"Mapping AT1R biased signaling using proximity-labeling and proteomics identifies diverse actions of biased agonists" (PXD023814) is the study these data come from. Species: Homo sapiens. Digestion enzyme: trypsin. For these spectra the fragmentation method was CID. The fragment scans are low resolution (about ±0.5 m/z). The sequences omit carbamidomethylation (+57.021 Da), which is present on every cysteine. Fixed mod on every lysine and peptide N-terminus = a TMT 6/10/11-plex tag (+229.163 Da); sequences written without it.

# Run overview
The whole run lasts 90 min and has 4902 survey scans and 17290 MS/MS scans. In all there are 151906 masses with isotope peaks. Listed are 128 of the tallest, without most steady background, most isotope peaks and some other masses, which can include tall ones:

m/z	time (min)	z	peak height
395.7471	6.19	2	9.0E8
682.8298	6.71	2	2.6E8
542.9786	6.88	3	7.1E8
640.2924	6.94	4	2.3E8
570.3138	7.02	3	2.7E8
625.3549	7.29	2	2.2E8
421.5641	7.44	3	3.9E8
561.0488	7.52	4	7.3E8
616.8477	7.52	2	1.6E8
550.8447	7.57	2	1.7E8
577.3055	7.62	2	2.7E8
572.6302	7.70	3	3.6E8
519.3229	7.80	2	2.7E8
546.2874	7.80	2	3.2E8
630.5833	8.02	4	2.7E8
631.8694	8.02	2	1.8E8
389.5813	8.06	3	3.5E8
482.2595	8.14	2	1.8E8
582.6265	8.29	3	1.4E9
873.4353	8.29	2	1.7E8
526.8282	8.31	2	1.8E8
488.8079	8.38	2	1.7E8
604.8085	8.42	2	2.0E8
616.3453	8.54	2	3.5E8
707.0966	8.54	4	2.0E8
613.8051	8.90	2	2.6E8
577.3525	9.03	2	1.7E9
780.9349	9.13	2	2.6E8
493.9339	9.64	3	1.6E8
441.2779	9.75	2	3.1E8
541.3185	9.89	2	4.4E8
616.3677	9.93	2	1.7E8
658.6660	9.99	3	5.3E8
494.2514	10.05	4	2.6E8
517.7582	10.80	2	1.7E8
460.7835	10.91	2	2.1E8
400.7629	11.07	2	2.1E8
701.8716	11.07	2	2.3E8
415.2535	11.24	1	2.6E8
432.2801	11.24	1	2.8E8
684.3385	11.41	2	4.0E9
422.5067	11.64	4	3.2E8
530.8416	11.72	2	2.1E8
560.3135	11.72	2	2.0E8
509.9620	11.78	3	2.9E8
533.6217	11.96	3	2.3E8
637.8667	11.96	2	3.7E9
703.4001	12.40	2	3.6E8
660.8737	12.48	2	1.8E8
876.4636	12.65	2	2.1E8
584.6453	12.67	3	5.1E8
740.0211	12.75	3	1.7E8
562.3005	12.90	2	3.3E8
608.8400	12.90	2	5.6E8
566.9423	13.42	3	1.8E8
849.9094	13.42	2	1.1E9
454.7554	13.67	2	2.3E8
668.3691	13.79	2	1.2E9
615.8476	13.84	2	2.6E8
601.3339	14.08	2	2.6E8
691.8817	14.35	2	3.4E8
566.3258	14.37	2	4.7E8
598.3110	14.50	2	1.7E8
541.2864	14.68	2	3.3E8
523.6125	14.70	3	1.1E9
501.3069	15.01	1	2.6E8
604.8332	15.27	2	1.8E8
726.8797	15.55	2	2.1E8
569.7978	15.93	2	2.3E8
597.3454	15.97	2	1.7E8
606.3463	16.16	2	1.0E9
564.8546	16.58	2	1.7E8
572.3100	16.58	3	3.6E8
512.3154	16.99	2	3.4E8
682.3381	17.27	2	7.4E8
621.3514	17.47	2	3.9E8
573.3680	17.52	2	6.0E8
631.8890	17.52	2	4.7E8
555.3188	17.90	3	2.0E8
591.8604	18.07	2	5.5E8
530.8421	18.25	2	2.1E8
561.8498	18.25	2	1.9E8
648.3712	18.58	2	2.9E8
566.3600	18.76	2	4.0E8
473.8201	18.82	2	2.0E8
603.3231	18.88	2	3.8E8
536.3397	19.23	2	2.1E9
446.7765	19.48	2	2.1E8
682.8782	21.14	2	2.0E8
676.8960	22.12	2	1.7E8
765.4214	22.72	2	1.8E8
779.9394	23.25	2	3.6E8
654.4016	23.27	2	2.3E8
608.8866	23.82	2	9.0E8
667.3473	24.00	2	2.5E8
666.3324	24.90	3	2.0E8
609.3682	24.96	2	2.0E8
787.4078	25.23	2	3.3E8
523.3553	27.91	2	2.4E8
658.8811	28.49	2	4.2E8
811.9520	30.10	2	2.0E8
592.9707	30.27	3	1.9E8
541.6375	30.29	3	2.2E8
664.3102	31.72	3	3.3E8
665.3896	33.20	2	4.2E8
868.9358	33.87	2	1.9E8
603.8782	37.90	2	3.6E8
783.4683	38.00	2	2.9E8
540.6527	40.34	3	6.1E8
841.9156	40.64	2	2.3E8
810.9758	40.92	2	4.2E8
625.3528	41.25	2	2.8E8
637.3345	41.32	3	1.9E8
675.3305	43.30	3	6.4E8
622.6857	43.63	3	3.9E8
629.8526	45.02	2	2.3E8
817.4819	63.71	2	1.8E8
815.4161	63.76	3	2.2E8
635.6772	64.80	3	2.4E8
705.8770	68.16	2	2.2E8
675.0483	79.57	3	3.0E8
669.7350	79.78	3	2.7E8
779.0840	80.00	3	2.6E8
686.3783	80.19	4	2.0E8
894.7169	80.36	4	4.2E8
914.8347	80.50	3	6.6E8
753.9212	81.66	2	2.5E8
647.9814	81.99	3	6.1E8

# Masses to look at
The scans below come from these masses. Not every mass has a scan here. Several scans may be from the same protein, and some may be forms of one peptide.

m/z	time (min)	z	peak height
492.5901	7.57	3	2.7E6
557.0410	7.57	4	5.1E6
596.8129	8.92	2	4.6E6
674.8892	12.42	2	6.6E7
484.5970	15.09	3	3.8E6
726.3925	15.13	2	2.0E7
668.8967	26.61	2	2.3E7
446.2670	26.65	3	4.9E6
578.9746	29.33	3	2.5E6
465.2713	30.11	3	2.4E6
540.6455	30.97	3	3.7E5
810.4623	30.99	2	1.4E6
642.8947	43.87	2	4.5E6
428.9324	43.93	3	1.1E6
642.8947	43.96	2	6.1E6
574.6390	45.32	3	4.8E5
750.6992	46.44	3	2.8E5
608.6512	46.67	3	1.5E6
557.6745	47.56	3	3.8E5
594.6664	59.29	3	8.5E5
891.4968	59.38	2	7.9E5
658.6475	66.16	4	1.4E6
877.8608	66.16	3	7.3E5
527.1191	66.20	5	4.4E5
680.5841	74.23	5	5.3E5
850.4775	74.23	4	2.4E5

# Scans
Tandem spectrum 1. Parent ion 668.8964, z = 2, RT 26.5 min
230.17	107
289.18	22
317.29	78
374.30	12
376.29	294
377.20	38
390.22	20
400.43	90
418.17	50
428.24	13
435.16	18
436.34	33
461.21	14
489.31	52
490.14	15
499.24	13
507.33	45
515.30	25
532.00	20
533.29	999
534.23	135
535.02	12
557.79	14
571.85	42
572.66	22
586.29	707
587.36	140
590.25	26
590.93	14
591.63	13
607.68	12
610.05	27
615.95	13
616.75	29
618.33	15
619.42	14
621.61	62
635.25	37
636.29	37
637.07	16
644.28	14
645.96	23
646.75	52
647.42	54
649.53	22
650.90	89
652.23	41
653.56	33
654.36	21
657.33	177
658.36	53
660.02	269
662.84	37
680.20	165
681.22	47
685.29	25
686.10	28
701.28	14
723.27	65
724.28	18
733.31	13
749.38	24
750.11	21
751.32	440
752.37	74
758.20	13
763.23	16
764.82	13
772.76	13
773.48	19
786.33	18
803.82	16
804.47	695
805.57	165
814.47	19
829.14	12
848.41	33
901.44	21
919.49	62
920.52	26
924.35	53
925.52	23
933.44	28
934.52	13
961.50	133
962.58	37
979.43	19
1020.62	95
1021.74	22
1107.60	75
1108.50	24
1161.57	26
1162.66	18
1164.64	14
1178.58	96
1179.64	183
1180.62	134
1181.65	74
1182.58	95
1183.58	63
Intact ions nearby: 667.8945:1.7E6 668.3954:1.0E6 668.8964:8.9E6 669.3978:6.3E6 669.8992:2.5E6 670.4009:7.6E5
Top candidate: STDFAPIK
Est. probability: 99%
Alternatives: none close
Identified fragments: b3 (533.29), y3 (586.29), y5 (804.47), b5 (751.32), y1 (376.29), prec-H2O++ (660.02), y4 (657.33), y5 isotope (805.57), b4 (680.20), y3 isotope (587.36), b3 isotope (534.23), b7 (961.50), y7 (1020.62), b1 (317.29), b5 isotope (752.37), y6 (919.49), y4 isotope (658.36), y2 (489.31), b2 (418.17), b4 isotope (681.22), y1 isotope (377.20), b7 isotope (962.58), b6 (848.41), y6 isotope (920.52), b3-H2O (515.30), a1 (289.18), y7 isotope (1021.74), y6-H2O (901.44), a2 (390.22), y2 isotope (490.14)

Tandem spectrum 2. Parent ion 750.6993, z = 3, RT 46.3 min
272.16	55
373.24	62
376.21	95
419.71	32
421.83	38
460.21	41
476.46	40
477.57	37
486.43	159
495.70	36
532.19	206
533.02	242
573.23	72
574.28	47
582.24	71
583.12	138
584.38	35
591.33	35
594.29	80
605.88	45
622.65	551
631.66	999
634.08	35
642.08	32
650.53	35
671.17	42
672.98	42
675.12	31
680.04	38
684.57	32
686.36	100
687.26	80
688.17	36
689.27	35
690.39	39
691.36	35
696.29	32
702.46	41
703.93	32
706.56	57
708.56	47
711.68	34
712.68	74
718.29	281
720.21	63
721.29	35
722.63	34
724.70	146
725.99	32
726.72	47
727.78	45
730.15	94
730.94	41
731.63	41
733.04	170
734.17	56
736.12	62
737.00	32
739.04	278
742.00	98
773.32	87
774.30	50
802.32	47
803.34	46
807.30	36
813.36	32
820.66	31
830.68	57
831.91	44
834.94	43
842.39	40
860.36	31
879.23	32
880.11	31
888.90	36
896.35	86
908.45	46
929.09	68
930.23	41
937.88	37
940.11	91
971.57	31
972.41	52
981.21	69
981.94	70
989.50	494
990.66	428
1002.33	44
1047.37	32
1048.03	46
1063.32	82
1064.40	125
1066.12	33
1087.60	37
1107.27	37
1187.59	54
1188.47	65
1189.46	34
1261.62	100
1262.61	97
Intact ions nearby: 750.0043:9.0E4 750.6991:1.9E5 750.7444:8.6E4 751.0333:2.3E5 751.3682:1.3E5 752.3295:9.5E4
Top candidate: TIEISSEPTPMDEMSTPR
Est. probability: 99%
Alternatives: none close
Identified fragments: y11++ (631.66), y11-H2O++ or y11-NH3++ (622.65), b7 (989.50), y13++ (739.04), y9++ (532.19), y10++ (583.12), y11 (1261.62), b4 (686.36), y11 isotope (1262.61), y13-H2O++ (730.15), b5 (773.32), b14++ (896.35), y9 (1063.32), b9++ (594.29), y6 (720.21), y3 (373.24), y2 (272.16), b9 (1187.59), b5 isotope (774.30), y4 (460.21), y5 (591.33), y6 isotope (721.29), b6 (860.36)

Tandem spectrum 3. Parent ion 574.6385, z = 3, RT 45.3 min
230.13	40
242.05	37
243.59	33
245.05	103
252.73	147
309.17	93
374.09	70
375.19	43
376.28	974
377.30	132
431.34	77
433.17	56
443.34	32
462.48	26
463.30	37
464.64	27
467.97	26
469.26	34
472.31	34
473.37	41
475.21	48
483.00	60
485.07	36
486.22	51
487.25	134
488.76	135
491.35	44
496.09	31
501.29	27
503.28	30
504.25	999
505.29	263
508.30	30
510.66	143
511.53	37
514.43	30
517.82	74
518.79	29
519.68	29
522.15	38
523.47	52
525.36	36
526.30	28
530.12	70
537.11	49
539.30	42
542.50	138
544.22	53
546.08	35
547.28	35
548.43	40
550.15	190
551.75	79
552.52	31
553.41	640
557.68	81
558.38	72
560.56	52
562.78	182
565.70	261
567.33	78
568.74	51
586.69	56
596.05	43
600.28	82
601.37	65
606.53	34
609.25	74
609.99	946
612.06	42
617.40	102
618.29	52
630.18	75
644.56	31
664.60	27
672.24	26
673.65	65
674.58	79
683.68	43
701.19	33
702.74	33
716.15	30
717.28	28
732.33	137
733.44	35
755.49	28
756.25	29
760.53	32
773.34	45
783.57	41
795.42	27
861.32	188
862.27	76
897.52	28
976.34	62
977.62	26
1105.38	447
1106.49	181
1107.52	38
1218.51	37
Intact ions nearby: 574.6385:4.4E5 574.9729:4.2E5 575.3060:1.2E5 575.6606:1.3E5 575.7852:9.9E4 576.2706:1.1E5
Top candidate: IEEMEDELQK
Est. probability: 99%
Alternatives: none close
Identified fragments: y2 (504.25), y1 (376.28), b8++ (609.99), b7++ (553.41), b7 (1105.38), y2 isotope (505.29), b5 or y5 (861.32), b7 isotope (1106.49), y2++ (252.73), b4 (732.33), b6++ (488.76), y1 isotope (377.30), y3 (617.40), y3++ (309.17), y3-NH3 (600.28), b6 (976.34), y3 isotope (618.29), b8 (1218.51), b4 isotope (733.44), b2 (472.31)

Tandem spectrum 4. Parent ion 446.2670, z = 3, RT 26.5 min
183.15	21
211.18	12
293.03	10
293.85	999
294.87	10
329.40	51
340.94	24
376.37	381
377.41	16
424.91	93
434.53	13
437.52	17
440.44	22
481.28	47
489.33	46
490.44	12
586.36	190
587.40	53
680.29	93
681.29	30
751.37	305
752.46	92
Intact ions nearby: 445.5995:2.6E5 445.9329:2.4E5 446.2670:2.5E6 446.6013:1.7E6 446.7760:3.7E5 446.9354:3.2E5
Same neutral mass as scan 1, in a different charge state and at about the same time. Shared peaks include scan 1's b4, b5, y2 and y3.
Top candidate: STDFAPIK
Est. probability: 99%
Alternatives: none close
Identified fragments: y3++ (293.85), b5++ or y1 (376.37), b5 (751.37), y3 (586.36), b6++ (424.91), b4 (680.29), b5 isotope (752.46), y3 isotope (587.40), y4++ (329.40), b7++ (481.28), y2 (489.33), b4 isotope (681.29), b4++ (340.94), prec-H2O+++ (440.44), y2 isotope (490.44)

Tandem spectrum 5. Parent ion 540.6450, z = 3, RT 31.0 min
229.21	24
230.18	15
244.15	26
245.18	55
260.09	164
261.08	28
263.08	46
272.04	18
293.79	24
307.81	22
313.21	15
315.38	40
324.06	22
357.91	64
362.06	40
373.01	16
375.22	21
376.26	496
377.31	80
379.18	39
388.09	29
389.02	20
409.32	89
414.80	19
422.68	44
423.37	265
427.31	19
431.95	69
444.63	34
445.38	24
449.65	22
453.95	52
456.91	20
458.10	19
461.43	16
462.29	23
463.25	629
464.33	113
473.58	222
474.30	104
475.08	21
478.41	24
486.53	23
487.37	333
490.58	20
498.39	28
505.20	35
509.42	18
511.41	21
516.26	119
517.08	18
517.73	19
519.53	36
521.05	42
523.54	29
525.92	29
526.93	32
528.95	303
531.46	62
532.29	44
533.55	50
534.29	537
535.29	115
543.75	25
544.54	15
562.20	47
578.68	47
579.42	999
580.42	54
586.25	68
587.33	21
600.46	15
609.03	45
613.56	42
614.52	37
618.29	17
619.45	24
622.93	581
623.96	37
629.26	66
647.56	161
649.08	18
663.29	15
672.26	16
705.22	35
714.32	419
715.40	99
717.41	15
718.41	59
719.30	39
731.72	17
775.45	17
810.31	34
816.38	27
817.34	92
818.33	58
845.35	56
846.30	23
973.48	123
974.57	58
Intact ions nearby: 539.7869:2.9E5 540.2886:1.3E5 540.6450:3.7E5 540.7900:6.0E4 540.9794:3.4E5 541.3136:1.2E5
Top candidate: NELQMQLASK
Est. probability: 99%
Alternatives: none close
Identified fragments: b8++ (579.42), y2 (463.25), b9++ (622.93), y3 (534.29), y1 (376.26), b4 (714.32), b6++ (487.37), b5++ (423.37), y4 (647.56), b6 (973.48), y3-H2O (516.26), y3 isotope (535.29), y2 isotope (464.33), b4 isotope (715.40), y1 isotope (377.31), b3 (586.25), b6 isotope (974.57), b5 (845.35), b5 isotope (846.30), b3 isotope (587.33), y3-H2O isotope (517.08), y5 (775.45)

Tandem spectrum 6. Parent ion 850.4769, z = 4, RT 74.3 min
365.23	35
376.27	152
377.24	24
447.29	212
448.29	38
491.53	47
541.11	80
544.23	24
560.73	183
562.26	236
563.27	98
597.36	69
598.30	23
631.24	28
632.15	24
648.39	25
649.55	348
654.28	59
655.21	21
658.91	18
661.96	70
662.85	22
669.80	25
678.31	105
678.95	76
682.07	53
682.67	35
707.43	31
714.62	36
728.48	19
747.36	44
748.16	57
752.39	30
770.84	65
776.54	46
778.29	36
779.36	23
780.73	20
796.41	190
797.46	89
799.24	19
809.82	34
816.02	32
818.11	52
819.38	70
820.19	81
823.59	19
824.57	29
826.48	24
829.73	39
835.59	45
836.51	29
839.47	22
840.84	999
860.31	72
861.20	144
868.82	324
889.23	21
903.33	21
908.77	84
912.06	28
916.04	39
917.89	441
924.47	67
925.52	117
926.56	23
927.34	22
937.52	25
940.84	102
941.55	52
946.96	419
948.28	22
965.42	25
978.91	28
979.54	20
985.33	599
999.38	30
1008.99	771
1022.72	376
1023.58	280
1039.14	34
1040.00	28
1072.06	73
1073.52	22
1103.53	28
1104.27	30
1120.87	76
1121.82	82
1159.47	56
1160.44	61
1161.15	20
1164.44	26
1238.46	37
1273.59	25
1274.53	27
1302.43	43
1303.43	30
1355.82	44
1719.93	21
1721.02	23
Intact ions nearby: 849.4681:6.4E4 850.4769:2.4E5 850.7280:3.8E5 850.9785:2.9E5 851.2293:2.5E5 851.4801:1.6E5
Top candidate: SSHLPTEVIEKPPAVPVSFEFSDAK
Est. probability: 99%
Alternatives: none close
Identified fragments: b11++ (840.84), b24+++ (1008.99), b23+++ (985.33), b21+++ (917.89), b22+++ (946.96), b15++ (1022.72), y4 (649.55), b20+++ (868.82), y3 (562.26), y2 (447.29), y5 (796.41), y6 (925.52), y10++ (678.31), b22-H2O+++ or b22-NH3+++ (940.84), y3 isotope (563.27), y5 isotope (797.46), b3 or b8++ (541.11), b17++ (1120.87), b4 (654.28), y8 (1159.47), y10 (1355.82), b20++ (1302.43), y2 isotope (448.29), y15++ (1039.14), b13++ (937.52), y14 isotope (1721.02), y6 isotope (926.56), b4 isotope (655.21), b12++ (889.23), y14 (1719.93)

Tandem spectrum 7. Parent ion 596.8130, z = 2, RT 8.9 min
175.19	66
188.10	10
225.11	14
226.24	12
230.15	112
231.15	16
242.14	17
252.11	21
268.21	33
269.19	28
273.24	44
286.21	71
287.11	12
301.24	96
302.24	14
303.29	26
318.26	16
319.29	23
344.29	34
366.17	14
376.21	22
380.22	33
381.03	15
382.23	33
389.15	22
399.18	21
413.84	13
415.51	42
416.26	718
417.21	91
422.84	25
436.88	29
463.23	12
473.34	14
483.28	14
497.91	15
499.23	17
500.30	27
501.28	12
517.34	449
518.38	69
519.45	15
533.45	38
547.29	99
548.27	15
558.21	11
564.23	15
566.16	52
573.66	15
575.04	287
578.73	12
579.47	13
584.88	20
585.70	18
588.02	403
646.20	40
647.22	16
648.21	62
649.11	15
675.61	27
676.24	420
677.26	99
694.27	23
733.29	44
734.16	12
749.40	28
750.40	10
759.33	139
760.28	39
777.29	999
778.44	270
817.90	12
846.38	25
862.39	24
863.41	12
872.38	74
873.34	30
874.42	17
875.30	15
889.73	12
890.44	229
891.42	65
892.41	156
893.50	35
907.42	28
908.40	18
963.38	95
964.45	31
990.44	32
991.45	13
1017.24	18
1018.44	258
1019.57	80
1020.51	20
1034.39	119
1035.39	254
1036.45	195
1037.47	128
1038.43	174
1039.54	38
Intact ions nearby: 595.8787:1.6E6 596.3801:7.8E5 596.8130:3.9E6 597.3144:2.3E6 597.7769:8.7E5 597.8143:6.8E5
Top candidate: ADMETLQR
Est. probability: 99%
Alternatives: none close
Identified fragments: y6 (777.29), y3 or b2 (416.26), y4 (517.34), b4 (676.24), prec-H2O++ (588.02), y6 isotope (778.44), b7 (1018.44), b6 (890.44), y7 (892.41), b5-H2O or y6-H2O (759.33), b3 (547.29), b4 isotope (677.26), b1 (301.24), b7 isotope (1019.57), b6-H2O (872.38), y2-NH3 (286.21), y4 isotope (518.38), y1 (175.19), b6 isotope (891.42), a1 (273.24), y7 isotope (893.50), b6-H2O isotope (873.34), a5 (749.40), y4-NH3 (500.30), y2 (303.29), b3 isotope (548.27)

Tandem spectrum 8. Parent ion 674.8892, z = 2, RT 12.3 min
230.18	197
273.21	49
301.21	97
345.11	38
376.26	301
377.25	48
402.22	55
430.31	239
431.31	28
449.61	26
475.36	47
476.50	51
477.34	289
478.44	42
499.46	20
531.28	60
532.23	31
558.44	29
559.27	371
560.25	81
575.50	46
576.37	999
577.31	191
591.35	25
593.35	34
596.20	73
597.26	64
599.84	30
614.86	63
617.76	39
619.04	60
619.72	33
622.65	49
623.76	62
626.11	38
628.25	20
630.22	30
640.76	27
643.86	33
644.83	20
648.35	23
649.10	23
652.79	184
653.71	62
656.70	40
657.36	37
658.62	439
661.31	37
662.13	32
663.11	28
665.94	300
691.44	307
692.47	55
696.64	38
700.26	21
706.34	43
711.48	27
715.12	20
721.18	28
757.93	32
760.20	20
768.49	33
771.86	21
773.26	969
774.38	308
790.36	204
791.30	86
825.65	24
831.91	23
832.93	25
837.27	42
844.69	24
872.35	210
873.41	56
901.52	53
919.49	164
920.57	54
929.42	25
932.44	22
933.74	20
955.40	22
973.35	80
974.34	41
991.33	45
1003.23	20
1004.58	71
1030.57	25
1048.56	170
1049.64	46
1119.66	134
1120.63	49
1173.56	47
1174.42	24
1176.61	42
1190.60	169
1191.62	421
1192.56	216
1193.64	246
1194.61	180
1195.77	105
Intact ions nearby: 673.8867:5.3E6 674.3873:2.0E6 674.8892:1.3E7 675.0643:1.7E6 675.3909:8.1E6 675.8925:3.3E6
Top candidate: AEEVDVTK
Est. probability: 99%
Alternatives: none close
Identified fragments: y3 (576.37), b5 (773.26), b3 (559.27), b5 isotope (774.38), y4 (691.44), y1 (376.26), prec-H2O++ (665.94), y2 (477.34), b2 (430.31), b6 (872.35), y5 (790.36), y3 isotope (577.31), y7 (1048.56), y6 (919.49), b1 (301.21), y5 isotope (791.30), b3 isotope (560.25), b7 (973.35), a3 (531.28), b6 isotope (873.41), a2 (402.22), y4 isotope (692.47), y6 isotope (920.57), y6-H2O (901.52), a1 (273.21), y1 isotope (377.25), y7 isotope (1049.64), y2 isotope (478.44), b7 isotope (974.34), y3-H2O (558.44), b2 isotope (431.31), y7-H2O (1030.57), b7-H2O (955.40)

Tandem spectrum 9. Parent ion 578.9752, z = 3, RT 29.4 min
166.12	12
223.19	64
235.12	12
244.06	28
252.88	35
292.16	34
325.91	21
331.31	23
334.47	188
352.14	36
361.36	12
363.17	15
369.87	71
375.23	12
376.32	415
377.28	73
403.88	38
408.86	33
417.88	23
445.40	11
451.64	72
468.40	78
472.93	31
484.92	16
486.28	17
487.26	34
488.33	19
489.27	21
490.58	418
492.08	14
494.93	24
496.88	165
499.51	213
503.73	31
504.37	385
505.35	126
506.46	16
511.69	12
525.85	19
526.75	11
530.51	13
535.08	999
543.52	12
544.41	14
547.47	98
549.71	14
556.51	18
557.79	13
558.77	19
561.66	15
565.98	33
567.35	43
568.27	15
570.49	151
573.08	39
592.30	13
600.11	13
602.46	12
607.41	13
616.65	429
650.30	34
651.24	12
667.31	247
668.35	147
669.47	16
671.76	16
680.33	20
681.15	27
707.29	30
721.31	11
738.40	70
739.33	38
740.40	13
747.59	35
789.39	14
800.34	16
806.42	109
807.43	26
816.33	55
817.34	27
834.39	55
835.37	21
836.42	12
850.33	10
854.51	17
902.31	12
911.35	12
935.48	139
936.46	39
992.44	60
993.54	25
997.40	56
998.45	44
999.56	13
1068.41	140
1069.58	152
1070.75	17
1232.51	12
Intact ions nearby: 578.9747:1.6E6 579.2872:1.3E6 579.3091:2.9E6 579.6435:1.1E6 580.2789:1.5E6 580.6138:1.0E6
Top candidate: TPGDFSYAYQK
Est. probability: 99%
Alternatives: none close
Identified fragments: b8++ (535.08), b9++ (616.65), b7-H2O++ (490.58), y1 (376.32), y2 (504.37), y3 (667.31), b7++ (499.51), y3++ (334.47), b8 (1068.41), y2 isotope (505.35), a6 (806.42), y1 isotope (377.28), y4++ (369.87), y4 (738.40), b7 (997.40), b6 (834.39), b6-H2O (816.33), b7 isotope (998.45), y4 isotope (739.33), y2-NH3 (487.26), y3-NH3 (650.30), b6-H2O isotope (817.34), y6++ (494.93), b6++ (417.88), b1 (331.31), b6 isotope (835.37), y3-NH3 isotope (651.24)

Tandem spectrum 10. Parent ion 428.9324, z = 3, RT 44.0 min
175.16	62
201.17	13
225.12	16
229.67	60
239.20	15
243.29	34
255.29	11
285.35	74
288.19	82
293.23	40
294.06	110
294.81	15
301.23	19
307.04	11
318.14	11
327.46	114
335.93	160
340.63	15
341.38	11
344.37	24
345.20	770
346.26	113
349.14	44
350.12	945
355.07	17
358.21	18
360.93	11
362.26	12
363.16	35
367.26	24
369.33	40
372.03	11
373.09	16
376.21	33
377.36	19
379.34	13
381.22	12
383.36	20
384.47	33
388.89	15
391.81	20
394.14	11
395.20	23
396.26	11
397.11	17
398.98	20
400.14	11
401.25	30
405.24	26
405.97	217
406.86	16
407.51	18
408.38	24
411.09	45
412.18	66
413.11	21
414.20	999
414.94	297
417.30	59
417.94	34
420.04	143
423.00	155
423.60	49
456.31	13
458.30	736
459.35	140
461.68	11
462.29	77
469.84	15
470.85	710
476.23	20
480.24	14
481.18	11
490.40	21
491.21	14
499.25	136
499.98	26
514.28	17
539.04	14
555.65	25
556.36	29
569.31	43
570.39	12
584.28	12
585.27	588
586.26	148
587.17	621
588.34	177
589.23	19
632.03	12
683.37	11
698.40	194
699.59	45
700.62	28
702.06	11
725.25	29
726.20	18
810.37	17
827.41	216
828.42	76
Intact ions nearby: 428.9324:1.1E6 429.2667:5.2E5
Top candidate: AIGNIELGIR
Est. probability: 99%
Alternatives: none close
Identified fragments: b2 or b6++ (414.20), b5++ (350.12), y3 (345.20), y4 (458.30), b7++ (470.85), y5 (587.17), b4 (585.27), b6 (827.41), b5 (698.40), y5 isotope (588.34), prec-H2O+++ (423.00), b4 isotope (586.26), y4 isotope (459.35), b8++ (499.25), y5++ (294.06), y2 (288.19), b6 isotope (828.42), y1 (175.16), b5 isotope (699.59), y5-H2O (569.31), y5-H2O isotope (570.39)

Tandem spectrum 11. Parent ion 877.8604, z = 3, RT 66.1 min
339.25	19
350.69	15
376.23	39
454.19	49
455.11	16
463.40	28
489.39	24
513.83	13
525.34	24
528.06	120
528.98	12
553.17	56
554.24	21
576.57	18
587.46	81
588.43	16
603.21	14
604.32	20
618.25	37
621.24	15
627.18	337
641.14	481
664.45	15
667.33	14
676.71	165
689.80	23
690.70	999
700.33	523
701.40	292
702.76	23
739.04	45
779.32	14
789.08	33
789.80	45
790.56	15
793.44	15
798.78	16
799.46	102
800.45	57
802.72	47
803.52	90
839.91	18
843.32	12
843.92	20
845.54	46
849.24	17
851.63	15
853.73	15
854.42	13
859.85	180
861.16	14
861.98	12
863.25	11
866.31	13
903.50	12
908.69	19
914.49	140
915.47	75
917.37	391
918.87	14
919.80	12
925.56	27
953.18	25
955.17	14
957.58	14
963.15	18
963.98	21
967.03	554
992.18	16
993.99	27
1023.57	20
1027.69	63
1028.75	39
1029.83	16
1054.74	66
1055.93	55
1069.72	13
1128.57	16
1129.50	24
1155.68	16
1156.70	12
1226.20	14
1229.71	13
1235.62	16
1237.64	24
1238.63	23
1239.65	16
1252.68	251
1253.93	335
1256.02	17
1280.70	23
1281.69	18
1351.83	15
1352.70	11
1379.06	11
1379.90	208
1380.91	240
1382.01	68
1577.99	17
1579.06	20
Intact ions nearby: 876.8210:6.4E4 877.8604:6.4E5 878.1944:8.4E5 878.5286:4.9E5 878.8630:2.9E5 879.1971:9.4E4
Top candidate: KPIQEPEVPQIDVPNLK
Est. probability: 99%
Alternatives: none close
Identified fragments: b8++ (690.70), b13++ (967.03), y4 (700.33), b7++ (641.14), b12++ (917.37), y9++ (627.18), y4 isotope (701.40), y9 (1252.68), b8 (1379.90), b11++ (859.85), y10++ (676.71), y6 (914.49), b5++ (528.06), y5 (799.46), b1 (587.46), y6 isotope (915.47), b5 (1054.74), y7 (1027.69), y5 isotope (800.45), b5 isotope (1055.93), b9++ (739.04), y12++ (789.80), y1 (376.23), y7 isotope (1028.75), b4++ (463.40), b4 (925.56), y2 (489.39), b7 (1280.70), b7 isotope (1281.69), b1 isotope (588.43)

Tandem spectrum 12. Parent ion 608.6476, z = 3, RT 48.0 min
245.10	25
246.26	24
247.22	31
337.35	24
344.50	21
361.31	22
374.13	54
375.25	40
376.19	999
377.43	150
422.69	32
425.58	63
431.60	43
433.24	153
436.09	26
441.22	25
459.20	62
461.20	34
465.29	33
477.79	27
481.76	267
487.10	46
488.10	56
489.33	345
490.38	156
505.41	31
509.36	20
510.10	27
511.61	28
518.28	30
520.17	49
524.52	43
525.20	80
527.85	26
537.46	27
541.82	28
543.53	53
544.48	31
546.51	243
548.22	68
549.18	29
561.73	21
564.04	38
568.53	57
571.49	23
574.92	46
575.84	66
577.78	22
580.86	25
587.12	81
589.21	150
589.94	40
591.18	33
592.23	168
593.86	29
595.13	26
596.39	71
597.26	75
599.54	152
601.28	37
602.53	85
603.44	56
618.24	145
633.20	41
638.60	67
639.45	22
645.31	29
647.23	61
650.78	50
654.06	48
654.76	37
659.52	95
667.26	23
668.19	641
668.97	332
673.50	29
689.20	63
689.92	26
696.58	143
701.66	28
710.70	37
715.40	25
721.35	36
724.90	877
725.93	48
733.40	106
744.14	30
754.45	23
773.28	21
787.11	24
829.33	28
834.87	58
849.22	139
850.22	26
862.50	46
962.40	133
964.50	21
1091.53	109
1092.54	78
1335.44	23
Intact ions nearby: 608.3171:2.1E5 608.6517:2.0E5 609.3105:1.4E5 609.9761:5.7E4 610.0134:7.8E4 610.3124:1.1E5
Top candidate: CAMEQIEDEIK
Est. probability: 99%
Alternatives: none close
Identified fragments: y1 (376.19), b10++ (724.90), b9++ (668.19), y2 (489.33), b6++ (481.76), b7++ (546.51), b3 (592.23), a2 (433.24), y3 (618.24), b5 (849.22), b6 (962.40), b7 (1091.53), y4 (733.40), b9-H2O++ (659.52), prec-H2O+++ (602.53), b7 isotope (1092.54), y5 (862.50), y3-NH3 (601.28), b4 (721.35), b2 (461.20), b5 isotope (850.22), y4-H2O (715.40), b9 (1335.44)

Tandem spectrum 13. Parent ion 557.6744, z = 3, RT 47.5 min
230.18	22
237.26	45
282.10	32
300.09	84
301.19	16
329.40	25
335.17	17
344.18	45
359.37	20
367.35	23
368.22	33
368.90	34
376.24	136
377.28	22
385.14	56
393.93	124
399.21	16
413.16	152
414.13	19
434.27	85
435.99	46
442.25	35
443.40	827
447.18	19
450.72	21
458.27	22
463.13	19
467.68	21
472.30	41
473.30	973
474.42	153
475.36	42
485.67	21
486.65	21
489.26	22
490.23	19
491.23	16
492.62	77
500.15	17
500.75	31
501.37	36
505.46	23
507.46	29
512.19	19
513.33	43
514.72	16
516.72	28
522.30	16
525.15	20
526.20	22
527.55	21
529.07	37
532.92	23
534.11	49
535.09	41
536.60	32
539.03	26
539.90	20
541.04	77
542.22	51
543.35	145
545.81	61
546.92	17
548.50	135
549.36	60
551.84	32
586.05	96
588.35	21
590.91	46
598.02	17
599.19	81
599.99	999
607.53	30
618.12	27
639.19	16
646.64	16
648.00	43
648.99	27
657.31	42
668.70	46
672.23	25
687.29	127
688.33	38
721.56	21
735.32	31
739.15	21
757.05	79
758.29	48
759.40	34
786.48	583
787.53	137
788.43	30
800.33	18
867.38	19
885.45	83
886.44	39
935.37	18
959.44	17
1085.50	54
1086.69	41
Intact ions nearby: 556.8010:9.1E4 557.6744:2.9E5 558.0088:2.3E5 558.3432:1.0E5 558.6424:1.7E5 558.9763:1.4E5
Top candidate: SASLVVPSDIPK
Est. probability: 99%
Alternatives: none close
Identified fragments: b10++ (599.99), y2 (473.30), y6++ (443.40), b6 (786.48), y2 isotope (474.42), b9++ (543.35), b6 isotope (787.53), y1 (376.24), b5 (687.29), b6++ (393.93), y6-H2O++ (434.27), y6 (885.45), y9++ (599.19), b9 (1085.50), b9 isotope (1086.69), y6 isotope (886.44), b5 isotope (688.33), b7++ (442.25), y1 isotope (377.28), b4 (588.35)

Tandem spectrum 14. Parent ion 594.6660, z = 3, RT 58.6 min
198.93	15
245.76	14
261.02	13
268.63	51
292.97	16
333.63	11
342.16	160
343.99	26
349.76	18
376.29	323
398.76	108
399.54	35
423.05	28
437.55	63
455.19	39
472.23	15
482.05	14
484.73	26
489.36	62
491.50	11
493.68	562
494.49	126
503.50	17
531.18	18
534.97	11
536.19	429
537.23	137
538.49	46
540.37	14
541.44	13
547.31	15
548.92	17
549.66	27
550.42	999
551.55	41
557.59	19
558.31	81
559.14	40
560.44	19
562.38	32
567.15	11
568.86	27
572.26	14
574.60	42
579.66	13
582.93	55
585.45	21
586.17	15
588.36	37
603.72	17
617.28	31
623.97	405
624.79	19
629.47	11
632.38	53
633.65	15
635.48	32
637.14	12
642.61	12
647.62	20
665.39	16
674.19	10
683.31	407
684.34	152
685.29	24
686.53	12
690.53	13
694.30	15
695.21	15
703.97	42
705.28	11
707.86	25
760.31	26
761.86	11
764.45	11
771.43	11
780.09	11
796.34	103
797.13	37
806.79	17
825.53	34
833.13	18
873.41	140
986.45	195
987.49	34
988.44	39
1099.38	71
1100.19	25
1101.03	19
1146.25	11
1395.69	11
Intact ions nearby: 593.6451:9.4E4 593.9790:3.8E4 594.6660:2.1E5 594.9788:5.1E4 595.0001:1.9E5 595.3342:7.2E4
Top candidate: TQEGDILLFCK
Est. probability: 99%
Alternatives: none close
Identified fragments: b8++ (550.42), b7++ (493.68), y2 (536.19), y3 (683.31), b9++ (623.97), y1 (376.29), b7 (986.45), y3++ (342.16), y3 isotope (684.34), b6 (873.41), y2 isotope (537.23), y4++ (398.76), y4 (796.34), y2++ (268.63), b10++ (703.97), y5++ (455.19), b3 (588.36), b7 isotope (987.49), a4 (617.28), b7-H2O++ (484.73), b5 (760.31)

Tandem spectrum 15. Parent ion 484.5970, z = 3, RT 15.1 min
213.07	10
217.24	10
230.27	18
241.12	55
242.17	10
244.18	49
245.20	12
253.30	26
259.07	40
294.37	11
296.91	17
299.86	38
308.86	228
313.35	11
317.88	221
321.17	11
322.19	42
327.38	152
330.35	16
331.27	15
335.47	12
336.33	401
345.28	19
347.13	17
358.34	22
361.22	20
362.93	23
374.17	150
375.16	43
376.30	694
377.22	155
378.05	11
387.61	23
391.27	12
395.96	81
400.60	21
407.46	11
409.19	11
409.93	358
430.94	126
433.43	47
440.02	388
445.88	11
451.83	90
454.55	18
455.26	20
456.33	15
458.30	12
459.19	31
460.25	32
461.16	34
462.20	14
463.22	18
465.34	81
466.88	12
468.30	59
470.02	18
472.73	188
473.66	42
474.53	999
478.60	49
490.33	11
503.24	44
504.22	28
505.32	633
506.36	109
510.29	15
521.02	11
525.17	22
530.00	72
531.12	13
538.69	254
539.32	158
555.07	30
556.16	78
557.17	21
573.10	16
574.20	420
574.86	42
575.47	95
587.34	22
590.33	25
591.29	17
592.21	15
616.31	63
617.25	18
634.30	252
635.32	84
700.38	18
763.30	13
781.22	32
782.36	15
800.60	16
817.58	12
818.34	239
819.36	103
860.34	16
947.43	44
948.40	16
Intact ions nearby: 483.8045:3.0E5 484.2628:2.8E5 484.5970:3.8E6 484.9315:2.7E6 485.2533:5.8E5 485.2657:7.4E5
Top candidate: GAESPFEEK
Est. probability: 98%
Alternatives: none close
Identified fragments: b7++ (474.53), y1 (376.30), y2 (505.32), b4 (574.20), b5++ (336.33), y5++ (440.02), b6++ (409.93), b8++ or y7-H2O++ (538.69), y3 (634.30), b6 (818.34), y3++ (317.88), y1 isotope (377.22), b5-H2O++ (327.38), y5-H2O++ (430.94), y2 isotope (506.36), b6 isotope (819.36), y3 isotope (635.32), b7-H2O++ (465.34), y3-H2O (616.31), b7 (947.43), a1 (259.07), a3 (459.19), y3-H2O isotope (617.25), b7 isotope (948.40)

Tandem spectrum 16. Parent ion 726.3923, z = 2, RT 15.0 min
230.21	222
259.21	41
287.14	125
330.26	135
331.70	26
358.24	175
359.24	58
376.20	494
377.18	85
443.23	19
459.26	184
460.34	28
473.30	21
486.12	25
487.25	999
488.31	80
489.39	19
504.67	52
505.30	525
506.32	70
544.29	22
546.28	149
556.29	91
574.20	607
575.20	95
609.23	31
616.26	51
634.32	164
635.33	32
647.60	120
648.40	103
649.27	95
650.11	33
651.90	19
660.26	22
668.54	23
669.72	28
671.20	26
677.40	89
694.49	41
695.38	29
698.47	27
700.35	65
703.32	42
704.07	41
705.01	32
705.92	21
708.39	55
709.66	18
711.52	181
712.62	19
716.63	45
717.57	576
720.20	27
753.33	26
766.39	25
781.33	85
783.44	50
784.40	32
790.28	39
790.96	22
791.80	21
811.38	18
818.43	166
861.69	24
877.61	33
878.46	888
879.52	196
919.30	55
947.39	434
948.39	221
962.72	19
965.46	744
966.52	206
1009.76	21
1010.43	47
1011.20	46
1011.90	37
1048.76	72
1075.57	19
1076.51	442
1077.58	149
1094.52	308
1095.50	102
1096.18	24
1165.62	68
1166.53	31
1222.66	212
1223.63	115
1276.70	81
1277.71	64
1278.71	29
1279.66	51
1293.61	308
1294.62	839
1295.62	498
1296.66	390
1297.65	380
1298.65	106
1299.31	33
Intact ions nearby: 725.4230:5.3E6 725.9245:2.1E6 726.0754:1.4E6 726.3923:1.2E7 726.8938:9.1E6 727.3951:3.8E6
Same neutral mass as scan 15, in a different charge state and at about the same time. Recurring here: that scan's b4, b6, b7, y1, y2 and y3.
Top candidate: GAESPFEEK
Est. probability: 99%
Alternatives: none close
Identified fragments: b3 (487.25), y5 (878.46), y6 (965.46), b4 (574.20), prec-H2O++ (717.57), y2 (505.30), y1 (376.20), b8 (1076.51), b7 (947.39), y7 (1094.52), b7 isotope (948.39), y6 isotope (966.52), y5 isotope (879.52), a3 (459.26), b2 (358.24), b6 (818.43), y3 (634.32), b8 isotope (1077.58), a4 (546.28), a2 (330.26), b1 (287.14), y7 isotope (1095.50), b4 isotope (575.20), b4-H2O (556.29), y1 isotope (377.18), y4 (781.33), y2 isotope (506.32), y8 (1165.62), y3-H2O (616.26), a1 (259.21), y3 isotope (635.33), y8 isotope (1166.53), b5 (671.20)

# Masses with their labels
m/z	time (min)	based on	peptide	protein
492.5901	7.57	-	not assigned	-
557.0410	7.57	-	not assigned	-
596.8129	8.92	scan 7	ADMETLQR	TARS1
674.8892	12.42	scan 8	AEEVDVTK	MAP1B
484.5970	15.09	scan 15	GAESPFEEK	MAP1B
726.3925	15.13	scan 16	GAESPFEEK	MAP1B
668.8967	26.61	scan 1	STDFAPIK	MAP1B
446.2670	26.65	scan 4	STDFAPIK	MAP1B
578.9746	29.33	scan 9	TPGDFSYAYQK	MAP1B
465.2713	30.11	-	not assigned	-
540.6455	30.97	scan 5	NELQMQLASK	ROCK1
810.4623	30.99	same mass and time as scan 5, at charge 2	NELQMQLASK	ROCK1
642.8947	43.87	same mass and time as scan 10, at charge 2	AIGNIELGIR	MAP1B
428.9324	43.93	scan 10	AIGNIELGIR	MAP1B
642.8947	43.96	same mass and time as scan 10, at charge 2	AIGNIELGIR	MAP1B
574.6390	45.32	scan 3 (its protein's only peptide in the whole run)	IEEMEDELQK	MIA3 (rests on one peptide)
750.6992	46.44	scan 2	TIEISSEPTPMDEMSTPR	MAP1B
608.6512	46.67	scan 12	CAMEQIEDEIK	TARS1
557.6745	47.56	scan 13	SASLVVPSDIPK	FRYL
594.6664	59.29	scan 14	TQEGDILLFCK	ATP11C
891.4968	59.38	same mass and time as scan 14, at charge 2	TQEGDILLFCK	ATP11C
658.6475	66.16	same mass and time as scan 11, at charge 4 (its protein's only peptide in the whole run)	KPIQEPEVPQIDVPNLK	RALBP1 (rests on one peptide)
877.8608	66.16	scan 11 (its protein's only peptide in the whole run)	KPIQEPEVPQIDVPNLK	RALBP1 (rests on one peptide)
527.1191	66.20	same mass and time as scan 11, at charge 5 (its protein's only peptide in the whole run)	KPIQEPEVPQIDVPNLK	RALBP1 (rests on one peptide)
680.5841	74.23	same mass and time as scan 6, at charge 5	SSHLPTEVIEKPPAVPVSFEFSDAK	MAP1B
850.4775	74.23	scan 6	SSHLPTEVIEKPPAVPVSFEFSDAK	MAP1B

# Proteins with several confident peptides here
- Scans 1, 2, 4, 6, 8, 9, 10, 15 and 16: 7 peptides of Microtubule-associated protein 1B (MAP1B, P46821). These scans cover residues 55-64, 845-852, 1123-1140, 1345-1369, 1424-1432, 1462-1469 and 1864-1874 of its 2468 residues.
- Scans 7 and 12: 2 peptides of Threonine--tRNA ligase 1, cytoplasmic (TARS1, P26639). These scans cover residues 289-296 and 467-477 of its 723 residues.